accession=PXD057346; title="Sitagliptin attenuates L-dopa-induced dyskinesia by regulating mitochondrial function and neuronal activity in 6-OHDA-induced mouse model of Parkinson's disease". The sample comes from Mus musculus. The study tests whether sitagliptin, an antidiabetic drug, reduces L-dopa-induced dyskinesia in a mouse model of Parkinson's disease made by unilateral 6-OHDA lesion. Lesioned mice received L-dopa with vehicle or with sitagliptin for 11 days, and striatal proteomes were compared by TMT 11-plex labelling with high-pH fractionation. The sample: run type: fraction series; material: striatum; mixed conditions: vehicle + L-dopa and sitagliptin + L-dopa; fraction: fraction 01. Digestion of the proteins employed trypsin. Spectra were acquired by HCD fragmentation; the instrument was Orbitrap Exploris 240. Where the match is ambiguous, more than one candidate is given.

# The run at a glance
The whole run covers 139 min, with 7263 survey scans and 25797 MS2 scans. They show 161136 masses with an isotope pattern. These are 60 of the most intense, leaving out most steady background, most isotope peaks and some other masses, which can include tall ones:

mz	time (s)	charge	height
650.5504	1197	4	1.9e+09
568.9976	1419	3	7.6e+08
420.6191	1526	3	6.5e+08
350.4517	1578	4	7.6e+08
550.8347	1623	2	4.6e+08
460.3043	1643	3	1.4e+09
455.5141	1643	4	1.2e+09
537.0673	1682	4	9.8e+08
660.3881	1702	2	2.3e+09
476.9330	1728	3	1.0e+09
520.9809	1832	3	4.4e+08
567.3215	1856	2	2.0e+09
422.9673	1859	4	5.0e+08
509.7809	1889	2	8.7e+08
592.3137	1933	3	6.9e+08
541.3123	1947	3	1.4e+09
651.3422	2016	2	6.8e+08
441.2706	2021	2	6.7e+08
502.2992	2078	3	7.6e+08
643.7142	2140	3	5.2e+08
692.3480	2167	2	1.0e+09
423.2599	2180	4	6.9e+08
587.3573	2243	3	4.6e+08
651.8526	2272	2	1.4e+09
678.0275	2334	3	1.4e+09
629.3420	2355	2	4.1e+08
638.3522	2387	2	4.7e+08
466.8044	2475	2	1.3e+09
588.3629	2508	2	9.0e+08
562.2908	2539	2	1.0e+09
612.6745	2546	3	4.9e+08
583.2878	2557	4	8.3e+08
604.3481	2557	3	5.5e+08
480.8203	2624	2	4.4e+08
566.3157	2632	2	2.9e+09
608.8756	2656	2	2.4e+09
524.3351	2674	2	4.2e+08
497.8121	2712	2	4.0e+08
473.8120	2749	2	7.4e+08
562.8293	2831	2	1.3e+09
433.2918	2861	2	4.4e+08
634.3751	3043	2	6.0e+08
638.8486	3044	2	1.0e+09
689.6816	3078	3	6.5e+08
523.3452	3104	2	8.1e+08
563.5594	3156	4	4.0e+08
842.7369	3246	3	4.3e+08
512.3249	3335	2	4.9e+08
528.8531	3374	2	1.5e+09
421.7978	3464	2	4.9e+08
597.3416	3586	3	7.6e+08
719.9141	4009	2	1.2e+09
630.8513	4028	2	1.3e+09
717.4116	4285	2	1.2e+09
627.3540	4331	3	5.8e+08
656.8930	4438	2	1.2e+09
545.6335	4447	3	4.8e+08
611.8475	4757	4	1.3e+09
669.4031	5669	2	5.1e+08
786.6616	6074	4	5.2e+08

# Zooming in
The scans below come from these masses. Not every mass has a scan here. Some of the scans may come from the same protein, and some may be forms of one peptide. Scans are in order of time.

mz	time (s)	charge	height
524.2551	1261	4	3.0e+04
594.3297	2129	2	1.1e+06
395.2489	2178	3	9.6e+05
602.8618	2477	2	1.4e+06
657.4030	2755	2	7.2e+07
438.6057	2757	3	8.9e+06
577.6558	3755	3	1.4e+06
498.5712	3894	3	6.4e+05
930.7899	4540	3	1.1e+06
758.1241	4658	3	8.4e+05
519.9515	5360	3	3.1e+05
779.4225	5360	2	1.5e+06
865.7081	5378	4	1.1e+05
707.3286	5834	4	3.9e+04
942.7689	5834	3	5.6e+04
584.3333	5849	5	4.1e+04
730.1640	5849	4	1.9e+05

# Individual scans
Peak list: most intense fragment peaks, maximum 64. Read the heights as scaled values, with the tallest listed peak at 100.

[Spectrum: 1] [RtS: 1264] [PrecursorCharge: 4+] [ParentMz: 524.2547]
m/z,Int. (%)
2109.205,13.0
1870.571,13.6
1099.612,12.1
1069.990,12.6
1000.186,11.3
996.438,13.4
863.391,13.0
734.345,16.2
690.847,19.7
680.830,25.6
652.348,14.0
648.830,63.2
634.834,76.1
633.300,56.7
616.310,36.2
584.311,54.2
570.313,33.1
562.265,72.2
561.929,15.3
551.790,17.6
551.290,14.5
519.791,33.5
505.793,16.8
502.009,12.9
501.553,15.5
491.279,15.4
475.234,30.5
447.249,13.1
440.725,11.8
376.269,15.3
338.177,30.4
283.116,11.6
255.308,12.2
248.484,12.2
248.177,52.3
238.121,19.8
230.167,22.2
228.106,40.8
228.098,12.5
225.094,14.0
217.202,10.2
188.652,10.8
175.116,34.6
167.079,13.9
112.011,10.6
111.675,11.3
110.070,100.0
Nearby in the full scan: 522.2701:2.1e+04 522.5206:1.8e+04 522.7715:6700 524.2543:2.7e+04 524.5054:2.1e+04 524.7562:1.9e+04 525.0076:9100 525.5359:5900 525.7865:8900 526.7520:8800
Marked peaks:
175.116 y1
338.177 y2
475.234 y3
238.121 y3++
562.265 y4
633.300 y5
734.345 y6
863.391 y7
551.790 b8++
616.310 b9++
680.830 b10++
110.070 H immonium
230.167 intact tag
First choice: [+229.1629]-EAM[+15.9949]RLQAGEETASHYR 99%
Protein: Neurochondrin (Ncdn, Q9Z0E0)

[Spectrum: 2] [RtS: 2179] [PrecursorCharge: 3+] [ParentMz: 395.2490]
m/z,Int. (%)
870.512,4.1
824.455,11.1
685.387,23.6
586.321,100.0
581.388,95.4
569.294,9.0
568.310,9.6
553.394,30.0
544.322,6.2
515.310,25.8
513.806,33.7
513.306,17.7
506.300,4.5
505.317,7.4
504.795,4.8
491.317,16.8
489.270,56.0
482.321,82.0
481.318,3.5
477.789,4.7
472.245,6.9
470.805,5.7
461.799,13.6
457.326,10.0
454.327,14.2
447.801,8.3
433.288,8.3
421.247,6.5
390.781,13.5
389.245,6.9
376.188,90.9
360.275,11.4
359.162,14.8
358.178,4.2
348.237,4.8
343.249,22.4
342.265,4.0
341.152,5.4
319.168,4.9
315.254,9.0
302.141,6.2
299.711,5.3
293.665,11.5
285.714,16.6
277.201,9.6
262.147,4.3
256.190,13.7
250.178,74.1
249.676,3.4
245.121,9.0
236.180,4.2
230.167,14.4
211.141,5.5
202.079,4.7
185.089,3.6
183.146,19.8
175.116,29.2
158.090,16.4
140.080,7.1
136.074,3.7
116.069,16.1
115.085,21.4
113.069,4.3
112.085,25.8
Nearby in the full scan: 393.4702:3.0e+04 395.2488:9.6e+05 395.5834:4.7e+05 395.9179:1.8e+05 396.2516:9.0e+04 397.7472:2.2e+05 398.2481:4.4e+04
Marked peaks:
175.116 y1
262.147 y2
319.168 y3
376.188 y4
489.270 y5
586.321 y6
293.665 y6++
685.387 y7
421.247 y8++
343.249 b1
250.178 b2++
299.711 b3++
348.237 b4++
433.288 b6++
461.799 b7++
505.317 b8++
158.090 y1-NH3
245.121 y2-NH3
302.141 y3-NH3
358.178 y4-H2O
359.162 y4-NH3
472.245 y5-NH3
568.310 y6-H2O
569.294 y6-NH3
824.455 y8-NH3
482.321 b2-NH3
581.388 b3-NH3
315.254 a1
389.245 p-H2O+++
183.146 int. PL-CO
202.079 int. GGS
211.141 int. PL
112.085 R-NH3 immonium
230.167 intact tag
First choice: [+229.1629]-IRVPLGGSR 99%
Protein: ADP-ribosylation factor-like protein 4D (Arl4d, Q99PE9)

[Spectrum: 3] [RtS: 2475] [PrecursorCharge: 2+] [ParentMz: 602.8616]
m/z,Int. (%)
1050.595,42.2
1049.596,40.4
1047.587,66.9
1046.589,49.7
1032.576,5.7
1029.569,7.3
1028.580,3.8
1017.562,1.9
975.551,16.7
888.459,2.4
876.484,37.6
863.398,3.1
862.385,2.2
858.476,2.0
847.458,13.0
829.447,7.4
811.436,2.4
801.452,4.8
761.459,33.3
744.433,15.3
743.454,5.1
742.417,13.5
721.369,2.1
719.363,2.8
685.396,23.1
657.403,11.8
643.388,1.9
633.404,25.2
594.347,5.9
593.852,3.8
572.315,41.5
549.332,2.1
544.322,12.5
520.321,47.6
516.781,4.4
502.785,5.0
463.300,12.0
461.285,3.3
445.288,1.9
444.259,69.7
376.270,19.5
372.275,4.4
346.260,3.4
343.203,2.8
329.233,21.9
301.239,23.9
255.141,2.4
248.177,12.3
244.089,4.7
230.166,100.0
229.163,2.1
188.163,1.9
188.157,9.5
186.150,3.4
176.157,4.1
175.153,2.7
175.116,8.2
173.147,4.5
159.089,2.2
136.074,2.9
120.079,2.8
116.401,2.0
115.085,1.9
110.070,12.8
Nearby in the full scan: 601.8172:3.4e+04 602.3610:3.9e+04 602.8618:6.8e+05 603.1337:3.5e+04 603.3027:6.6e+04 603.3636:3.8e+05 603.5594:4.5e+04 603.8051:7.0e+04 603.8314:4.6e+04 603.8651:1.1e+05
Marked peaks:
376.270 y1
463.300 y2
520.321 y3
633.404 y4
761.459 y5
876.484 y6
329.233 b1
444.259 b2
572.315 b3
685.396 b4
742.417 b5
829.447 b6
445.288 y2-H2O
743.454 y5-H2O
744.433 y5-NH3
858.476 y6-H2O
811.436 b6-H2O
301.239 a1
544.322 a3
657.403 a4
801.452 a6
593.852 p-H2O++
594.347 p-NH3++
244.089 int. DQ
230.166 intact tag
First choice: [+229.1629]-VDQLGSK[+229.1629] 99%
Protein: Uncharacterized protein C6orf47 homolog (D17h6s53e, Q9Z1R4)

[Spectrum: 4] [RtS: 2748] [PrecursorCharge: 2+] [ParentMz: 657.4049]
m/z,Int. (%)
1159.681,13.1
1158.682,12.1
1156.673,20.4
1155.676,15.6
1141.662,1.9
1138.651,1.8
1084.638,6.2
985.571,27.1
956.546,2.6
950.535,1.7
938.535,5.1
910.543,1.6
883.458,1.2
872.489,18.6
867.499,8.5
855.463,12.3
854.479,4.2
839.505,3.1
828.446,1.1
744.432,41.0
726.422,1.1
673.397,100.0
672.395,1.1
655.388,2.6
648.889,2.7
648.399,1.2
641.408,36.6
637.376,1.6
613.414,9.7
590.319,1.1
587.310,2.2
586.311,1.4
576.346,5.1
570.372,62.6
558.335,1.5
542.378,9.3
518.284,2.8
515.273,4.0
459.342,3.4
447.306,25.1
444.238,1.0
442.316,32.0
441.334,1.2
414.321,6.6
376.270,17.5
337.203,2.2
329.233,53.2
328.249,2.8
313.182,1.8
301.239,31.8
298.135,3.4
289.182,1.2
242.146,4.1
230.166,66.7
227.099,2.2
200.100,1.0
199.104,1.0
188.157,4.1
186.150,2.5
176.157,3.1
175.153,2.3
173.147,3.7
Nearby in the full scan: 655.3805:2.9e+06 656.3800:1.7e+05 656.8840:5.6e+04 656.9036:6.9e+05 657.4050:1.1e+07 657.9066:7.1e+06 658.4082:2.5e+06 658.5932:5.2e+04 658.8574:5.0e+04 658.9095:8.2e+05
Marked peaks:
376.270 y1
447.306 y2
576.346 y3
673.397 y4
337.203 y4++
744.432 y5
872.489 y6
985.571 y7
329.233 b1
442.316 b2
570.372 b3
641.408 b4
867.499 b6
938.535 b7
558.335 y3-H2O
655.388 y4-H2O
726.422 y5-H2O
854.479 y6-H2O
855.463 y6-NH3
301.239 a1
414.321 a2
542.378 a3
613.414 a4
839.505 a6
910.543 a7
648.399 p-H2O++
648.889 p-NH3++
199.104 int. PE-CO
200.100 int. QA
227.099 int. PE
242.146 int. IQ
298.135 int. APE
313.182 int. IQA
230.166 intact tag
First choice: [+229.1629]-VIQAPEAK[+229.1629] 99%
Protein: Importin-5 (Ipo5, Q8BKC5)

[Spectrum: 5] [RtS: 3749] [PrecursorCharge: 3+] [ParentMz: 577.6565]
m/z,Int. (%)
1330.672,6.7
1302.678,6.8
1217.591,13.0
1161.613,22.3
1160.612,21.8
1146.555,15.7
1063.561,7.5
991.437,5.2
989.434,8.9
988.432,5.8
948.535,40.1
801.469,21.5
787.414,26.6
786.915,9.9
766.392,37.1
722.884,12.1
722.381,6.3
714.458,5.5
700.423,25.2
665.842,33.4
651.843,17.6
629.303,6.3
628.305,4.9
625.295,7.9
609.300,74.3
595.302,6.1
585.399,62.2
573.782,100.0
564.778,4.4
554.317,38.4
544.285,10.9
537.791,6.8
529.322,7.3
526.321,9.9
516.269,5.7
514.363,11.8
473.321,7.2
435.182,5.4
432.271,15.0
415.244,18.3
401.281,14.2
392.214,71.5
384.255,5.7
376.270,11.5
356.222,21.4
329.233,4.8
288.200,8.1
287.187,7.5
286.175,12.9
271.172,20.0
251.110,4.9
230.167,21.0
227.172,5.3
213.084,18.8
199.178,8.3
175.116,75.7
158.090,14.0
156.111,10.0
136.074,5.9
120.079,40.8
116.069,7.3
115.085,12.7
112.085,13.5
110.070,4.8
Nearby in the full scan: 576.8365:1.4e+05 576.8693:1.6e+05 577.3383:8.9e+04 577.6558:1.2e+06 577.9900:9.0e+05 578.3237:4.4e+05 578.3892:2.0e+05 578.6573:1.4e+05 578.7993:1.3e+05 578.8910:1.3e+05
Marked peaks:
175.116 y1
288.200 y2
401.281 y3
514.363 y4
585.399 y5
700.423 y6
801.469 y7
948.535 y8
1063.561 y9
1160.612 y10
722.884 y12++
287.187 b1
415.244 b2
286.175 b3++
392.214 b5++
516.269 b7++
1146.555 b8
573.782 b8++
1217.591 b9
609.300 b9++
1330.672 b10
665.842 b10++
722.381 b11++
158.090 y1-NH3
271.172 y2-NH3
384.255 y3-NH3
554.317 b3-NH3
766.392 b5-NH3
564.778 b8-H2O++
1302.678 a10
199.178 int. II-CO
213.084 int. PD
227.172 int. II
435.182 int. FTDA
112.085 R-NH3 immonium
120.079 F immonium
230.167 intact tag
1161.613 y10 M+1
First choice: [+229.1629]-GQRPDFTDAIILR 99%
Protein: Developmentally-regulated GTP-binding protein 2 (Drg2, Q9QXB9)

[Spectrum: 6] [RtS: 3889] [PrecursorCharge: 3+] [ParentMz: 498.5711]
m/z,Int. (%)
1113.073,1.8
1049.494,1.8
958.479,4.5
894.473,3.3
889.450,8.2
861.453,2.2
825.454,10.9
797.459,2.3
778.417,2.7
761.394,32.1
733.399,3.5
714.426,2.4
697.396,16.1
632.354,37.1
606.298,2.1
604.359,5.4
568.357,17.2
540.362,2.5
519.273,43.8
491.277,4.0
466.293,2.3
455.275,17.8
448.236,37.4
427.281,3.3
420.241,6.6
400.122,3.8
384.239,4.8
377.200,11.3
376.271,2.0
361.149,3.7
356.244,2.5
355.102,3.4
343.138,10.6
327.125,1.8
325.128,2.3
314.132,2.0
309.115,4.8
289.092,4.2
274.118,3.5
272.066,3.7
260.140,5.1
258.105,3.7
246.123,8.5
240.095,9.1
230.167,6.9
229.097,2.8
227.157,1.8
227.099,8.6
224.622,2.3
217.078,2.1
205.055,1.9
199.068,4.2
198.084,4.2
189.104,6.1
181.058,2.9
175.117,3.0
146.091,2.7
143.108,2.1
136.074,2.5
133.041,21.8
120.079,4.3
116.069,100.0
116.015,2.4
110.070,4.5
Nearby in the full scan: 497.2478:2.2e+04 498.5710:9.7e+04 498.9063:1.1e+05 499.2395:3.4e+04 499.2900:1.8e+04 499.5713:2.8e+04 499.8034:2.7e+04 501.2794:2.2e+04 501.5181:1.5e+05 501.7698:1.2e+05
Marked peaks:
116.069 y1
377.200 b1
448.236 b2
519.273 b3
632.354 b4
761.394 b5
889.450 b6
227.099 y2-H2O
314.132 y3-H2O
384.239 b2-CH4SO
455.275 b3-CH4SO
568.357 b4-CH4SO
697.396 b5-CH4SO
825.454 b6-CH4SO
420.241 a2
491.277 a3
604.359 a4
733.399 a5
861.453 a6
199.068 int. SE-H2O
217.078 int. SE
240.095 int. EQ-H2O
246.123 int. C[+57.0215]L-CO
258.105 int. EQ
274.118 int. C[+57.0215]L
289.092 int. QC[+57.0215]
343.138 int. C[+57.0215]LS-H2O
361.149 int. C[+57.0215]LS
133.041 C(cam) immonium
230.167 intact tag
First choice: [+229.1629]-M[+15.9949]AALEQC[+57.0215]LSEP 99%
Protein: Neurochondrin (Ncdn, Q9Z0E0)

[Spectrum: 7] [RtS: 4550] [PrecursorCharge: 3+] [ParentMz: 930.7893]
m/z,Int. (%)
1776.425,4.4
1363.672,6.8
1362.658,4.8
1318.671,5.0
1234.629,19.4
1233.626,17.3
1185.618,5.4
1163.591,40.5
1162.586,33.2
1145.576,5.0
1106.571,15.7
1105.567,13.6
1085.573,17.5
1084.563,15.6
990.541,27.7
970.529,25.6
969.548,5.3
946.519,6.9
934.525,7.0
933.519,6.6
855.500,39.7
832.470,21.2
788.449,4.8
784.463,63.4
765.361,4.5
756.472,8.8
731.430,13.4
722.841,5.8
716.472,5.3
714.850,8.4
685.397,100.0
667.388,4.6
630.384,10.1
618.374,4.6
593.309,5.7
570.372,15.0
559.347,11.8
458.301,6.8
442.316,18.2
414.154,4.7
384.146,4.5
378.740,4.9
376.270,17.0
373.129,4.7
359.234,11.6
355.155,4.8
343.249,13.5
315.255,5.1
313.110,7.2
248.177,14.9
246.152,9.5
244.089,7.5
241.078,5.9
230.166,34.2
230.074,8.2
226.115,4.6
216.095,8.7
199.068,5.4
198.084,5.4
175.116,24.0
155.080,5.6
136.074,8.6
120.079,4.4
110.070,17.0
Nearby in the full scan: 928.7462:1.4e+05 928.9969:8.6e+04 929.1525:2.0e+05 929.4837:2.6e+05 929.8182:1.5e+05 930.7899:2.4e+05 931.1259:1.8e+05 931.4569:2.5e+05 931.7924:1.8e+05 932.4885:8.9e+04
Marked peaks: none
First choice: unassigned

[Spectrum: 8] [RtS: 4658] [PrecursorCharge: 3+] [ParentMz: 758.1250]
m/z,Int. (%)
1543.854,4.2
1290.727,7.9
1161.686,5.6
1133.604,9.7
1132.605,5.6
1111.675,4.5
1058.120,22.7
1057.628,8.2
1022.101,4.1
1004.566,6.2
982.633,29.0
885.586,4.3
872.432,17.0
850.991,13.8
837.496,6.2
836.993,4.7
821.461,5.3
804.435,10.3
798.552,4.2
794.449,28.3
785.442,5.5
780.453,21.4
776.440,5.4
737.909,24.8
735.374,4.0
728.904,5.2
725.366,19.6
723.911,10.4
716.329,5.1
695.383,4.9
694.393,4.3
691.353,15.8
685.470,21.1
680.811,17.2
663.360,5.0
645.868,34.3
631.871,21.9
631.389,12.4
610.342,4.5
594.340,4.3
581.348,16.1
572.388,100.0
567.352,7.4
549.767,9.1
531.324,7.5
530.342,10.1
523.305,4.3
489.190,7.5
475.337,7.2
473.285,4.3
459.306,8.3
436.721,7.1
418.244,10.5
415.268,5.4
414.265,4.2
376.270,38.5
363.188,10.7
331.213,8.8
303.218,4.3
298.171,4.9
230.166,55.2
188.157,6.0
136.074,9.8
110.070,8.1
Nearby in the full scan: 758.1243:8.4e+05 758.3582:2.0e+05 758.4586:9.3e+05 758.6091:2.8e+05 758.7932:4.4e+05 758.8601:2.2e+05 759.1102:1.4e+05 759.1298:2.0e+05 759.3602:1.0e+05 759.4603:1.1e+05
Marked peaks:
376.270 y1
475.337 y2
572.388 y3
685.470 y4
798.552 y5
885.586 y6
982.633 y7
1111.675 y8
331.213 b1
418.244 b2
531.324 b3
691.353 b4
804.435 b5
1161.686 b6
581.348 b6++
1290.727 b7
645.868 b7++
694.393 b8++
737.909 b9++
794.449 b10++
850.991 b11++
728.904 b9-H2O++
785.442 b10-H2O++
303.218 a1
663.360 a4
776.440 a5
298.171 int. PSL
230.166 intact tag
First choice: [+229.1629]-TSLC[+57.0215]LK[+229.1629]EPSLLPVK[+229.1629] 99%
Protein: Phosphatidylinositol-3,5-bisphosphate 3-phosphatase MTMR6 (Mtmr6, Q8VE11)

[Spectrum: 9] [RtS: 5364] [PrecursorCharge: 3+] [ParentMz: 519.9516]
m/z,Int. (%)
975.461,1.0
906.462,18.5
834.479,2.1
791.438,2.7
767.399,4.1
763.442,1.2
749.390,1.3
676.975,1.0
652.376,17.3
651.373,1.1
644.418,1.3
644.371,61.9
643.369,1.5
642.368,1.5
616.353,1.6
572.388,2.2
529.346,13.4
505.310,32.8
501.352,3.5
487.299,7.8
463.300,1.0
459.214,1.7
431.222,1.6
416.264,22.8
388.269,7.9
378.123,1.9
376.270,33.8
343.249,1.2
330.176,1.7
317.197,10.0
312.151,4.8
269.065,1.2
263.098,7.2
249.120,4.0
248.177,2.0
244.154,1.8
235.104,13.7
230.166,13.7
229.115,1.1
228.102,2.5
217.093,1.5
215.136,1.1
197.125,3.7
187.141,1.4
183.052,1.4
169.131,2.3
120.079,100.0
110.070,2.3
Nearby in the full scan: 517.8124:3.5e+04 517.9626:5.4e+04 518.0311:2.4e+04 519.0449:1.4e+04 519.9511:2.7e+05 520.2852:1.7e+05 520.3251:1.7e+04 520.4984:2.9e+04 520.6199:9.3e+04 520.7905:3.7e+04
Marked peaks:
376.270 y1
505.310 y2
652.376 y3
767.399 y4
317.197 b1
416.264 b2
529.346 b3
644.371 b4
791.438 b5
906.462 b6
487.299 y2-H2O
244.154 y2-H2O++
749.390 y4-H2O
388.269 a2
501.352 a3
763.442 a5
229.115 int. LD
235.104 int. DF-CO
263.098 int. DF
378.123 int. DFD
120.079 F immonium
230.166 intact tag
First choice: [+229.1629]-SVLDFDFEK[+229.1629] 99%
Protein: Ubiquitin carboxyl-terminal hydrolase 39 (Usp39, Q3TIX9)

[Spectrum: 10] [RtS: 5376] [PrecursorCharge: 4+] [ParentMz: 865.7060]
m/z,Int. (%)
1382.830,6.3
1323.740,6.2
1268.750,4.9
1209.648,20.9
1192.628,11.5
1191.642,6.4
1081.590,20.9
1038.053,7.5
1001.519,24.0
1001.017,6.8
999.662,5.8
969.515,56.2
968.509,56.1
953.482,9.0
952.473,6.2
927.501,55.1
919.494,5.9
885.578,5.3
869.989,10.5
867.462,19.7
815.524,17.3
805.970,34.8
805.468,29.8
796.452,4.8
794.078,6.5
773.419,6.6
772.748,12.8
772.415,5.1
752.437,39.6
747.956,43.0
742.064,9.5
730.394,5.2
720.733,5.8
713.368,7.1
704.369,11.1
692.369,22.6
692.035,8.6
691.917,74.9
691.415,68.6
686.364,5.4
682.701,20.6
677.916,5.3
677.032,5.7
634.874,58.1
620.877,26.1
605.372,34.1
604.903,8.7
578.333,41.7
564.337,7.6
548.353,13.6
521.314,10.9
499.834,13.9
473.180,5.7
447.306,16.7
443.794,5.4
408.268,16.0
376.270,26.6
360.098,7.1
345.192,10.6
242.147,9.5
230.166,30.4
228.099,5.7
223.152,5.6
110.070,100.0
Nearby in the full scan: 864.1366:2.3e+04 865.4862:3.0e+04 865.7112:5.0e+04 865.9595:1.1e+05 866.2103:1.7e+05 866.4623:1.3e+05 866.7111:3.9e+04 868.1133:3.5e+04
Marked peaks:
376.270 y1
447.306 y2
548.353 y3
605.372 y4
752.437 y5
867.462 y6
968.509 y7
1081.590 y8
1209.648 y9
730.394 y11++
1001.519 y22+++
345.192 b1
815.524 b3
408.268 b3++
521.314 b5++
578.333 b6++
1268.750 b7
634.874 b7++
691.415 b8++
747.956 b9++
805.468 b10++
869.989 b11++
927.501 b12++
1001.017 b13++
713.368 b14+++
1191.642 y9-H2O
1192.628 y9-NH3
242.147 int. IQ
360.098 int. N[+0.9840]ED
473.180 int. LN[+0.9840]ED
110.070 H immonium
230.166 intact tag
691.917 b8++ M+1
805.970 b10++ M+1
969.515 y7 M+1
First choice: [+229.1629]-DLK[+229.1629]PENILLN[+0.9840]EDM[+15.9949]HIQITDFGTAK[+229.1629] 98%
Protein: 3-phosphoinositide-dependent protein kinase 1 (Pdpk1, Q9Z2A0)

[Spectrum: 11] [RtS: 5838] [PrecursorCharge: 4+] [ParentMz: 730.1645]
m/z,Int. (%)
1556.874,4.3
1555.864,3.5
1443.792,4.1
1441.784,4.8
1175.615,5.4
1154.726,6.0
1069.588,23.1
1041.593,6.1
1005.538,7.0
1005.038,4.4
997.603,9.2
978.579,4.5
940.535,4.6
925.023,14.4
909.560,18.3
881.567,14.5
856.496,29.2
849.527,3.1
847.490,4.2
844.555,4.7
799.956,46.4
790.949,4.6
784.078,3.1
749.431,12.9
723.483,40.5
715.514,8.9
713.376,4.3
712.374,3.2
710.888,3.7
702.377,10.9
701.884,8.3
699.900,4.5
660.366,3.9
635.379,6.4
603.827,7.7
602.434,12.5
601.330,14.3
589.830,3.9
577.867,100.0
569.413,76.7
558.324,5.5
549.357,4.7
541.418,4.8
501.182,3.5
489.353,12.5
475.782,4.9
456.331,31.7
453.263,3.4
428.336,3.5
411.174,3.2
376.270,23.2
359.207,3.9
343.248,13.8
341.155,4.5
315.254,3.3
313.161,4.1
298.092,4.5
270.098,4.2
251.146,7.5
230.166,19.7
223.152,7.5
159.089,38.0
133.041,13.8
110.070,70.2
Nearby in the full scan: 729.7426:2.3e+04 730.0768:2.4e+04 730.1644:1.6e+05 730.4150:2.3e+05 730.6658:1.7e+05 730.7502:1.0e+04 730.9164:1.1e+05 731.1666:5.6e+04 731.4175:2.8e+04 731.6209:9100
Marked peaks:
376.270 y1
489.353 y2
602.434 y3
715.514 y4
844.555 y5
549.357 y7++
1154.726 y8
577.867 y8++
635.379 y9++
699.900 y10++
749.431 y11++
799.956 y12++
856.496 y13++
925.023 y14++
1005.038 y15++
343.248 b1
456.331 b2
569.413 b3
723.483 b5
909.560 b6
1069.588 b7
603.827 b8++
660.366 b9++
710.888 b10++
790.949 y12-H2O++
847.490 y13-H2O++
701.884 b10-H2O++
315.254 a1
428.336 a2
541.418 a3
881.567 a6
1041.593 a7
223.152 int. HL-CO
251.146 int. HL
270.098 int. C[+57.0215]H-CO
298.092 int. C[+57.0215]H
341.155 int. PGW
411.174 int. C[+57.0215]HL
501.182 int. PGWC[+57.0215]
110.070 H immonium
133.041 C(cam) immonium
159.089 W immonium
230.166 intact tag
1005.538 y15++ M+1
First choice: [+229.1629]-LLLPGWC[+57.0215]HLTVEDGPREILIK[+229.1629] 99%
Protein: Neurochondrin (Ncdn, Q9Z0E0)

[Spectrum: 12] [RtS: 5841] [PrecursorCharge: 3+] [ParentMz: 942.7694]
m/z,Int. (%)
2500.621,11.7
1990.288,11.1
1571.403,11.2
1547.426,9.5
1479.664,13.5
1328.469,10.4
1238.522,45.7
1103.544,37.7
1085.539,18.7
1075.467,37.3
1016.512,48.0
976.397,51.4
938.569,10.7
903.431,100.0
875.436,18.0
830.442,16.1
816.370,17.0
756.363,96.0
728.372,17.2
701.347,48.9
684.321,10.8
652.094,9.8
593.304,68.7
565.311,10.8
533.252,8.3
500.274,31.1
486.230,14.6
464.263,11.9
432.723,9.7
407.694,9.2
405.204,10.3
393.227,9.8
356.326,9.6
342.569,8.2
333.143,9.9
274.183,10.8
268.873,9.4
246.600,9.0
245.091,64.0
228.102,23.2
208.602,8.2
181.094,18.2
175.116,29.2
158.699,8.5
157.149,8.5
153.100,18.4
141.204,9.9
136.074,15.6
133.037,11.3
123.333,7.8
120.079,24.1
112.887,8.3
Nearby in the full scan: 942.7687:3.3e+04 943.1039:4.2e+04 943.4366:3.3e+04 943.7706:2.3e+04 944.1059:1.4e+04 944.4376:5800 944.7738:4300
Marked peaks:
175.116 y1
274.183 y2
500.274 y4
701.347 y6
816.370 y7
976.397 y8
1075.467 y9
1238.522 y10
1479.664 y12
393.227 b1
464.263 b2
593.304 b3
756.363 b4
903.431 b5
1016.512 b6
1103.544 b7
684.321 y6-NH3
1085.539 b7-H2O
565.311 a3
728.372 a4
875.436 a5
245.091 int. PM[+15.9949]
405.204 int. LQY
486.230 int. PM[+15.9949]LQ
120.079 F immonium
136.074 Y immonium
First choice: [+229.1629]-YAEYFISPM[+15.9949]LQYVC[+57.0215]DNSPEVR 99%
Protein: Importin-5 (Ipo5, Q8BKC5)

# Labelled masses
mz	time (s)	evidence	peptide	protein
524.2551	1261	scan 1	[+229.1629]-EAM[+15.9949]RLQAGEETASHYR	Ncdn
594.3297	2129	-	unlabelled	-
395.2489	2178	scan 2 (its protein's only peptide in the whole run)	[+229.1629]-IRVPLGGSR	Arl4d (rests on one peptide)
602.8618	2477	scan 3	[+229.1629]-VDQLGSK[+229.1629]	D17h6s53e
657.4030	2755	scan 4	[+229.1629]-VIQAPEAK[+229.1629]	Ipo5
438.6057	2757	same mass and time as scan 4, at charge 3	[+229.1629]-VIQAPEAK[+229.1629]	Ipo5
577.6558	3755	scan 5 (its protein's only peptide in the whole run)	[+229.1629]-GQRPDFTDAIILR	Drg2 (rests on one peptide)
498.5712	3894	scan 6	[+229.1629]-M[+15.9949]AALEQC[+57.0215]LSEP	Ncdn
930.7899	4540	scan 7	unlabelled	-
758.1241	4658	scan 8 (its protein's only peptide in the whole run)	[+229.1629]-TSLC[+57.0215]LK[+229.1629]EPSLLPVK[+229.1629]	Mtmr6 (rests on one peptide)
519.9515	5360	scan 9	[+229.1629]-SVLDFDFEK[+229.1629]	Usp39
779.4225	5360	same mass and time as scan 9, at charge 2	[+229.1629]-SVLDFDFEK[+229.1629]	Usp39
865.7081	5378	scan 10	[+229.1629]-DLK[+229.1629]PENILLN[+0.9840]EDM[+15.9949]HIQITDFGTAK[+229.1629]	Pdpk1
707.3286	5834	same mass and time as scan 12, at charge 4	[+229.1629]-YAEYFISPM[+15.9949]LQYVC[+57.0215]DNSPEVR	Ipo5
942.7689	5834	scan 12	[+229.1629]-YAEYFISPM[+15.9949]LQYVC[+57.0215]DNSPEVR	Ipo5
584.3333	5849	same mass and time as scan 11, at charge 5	[+229.1629]-LLLPGWC[+57.0215]HLTVEDGPREILIK[+229.1629]	Ncdn
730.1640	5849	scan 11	[+229.1629]-LLLPGWC[+57.0215]HLTVEDGPREILIK[+229.1629]	Ncdn

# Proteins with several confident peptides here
- Scans 1, 6 and 11: 3 peptides of Neurochondrin (Ncdn, Q9Z0E0). These scans cover residues 463-483 and 703-729 of its 729 residues.
- Scans 4 and 12: 2 peptides of Importin-5 (Ipo5, Q8BKC5). These scans cover residues 902-922 and 954-961 of its 1097 residues.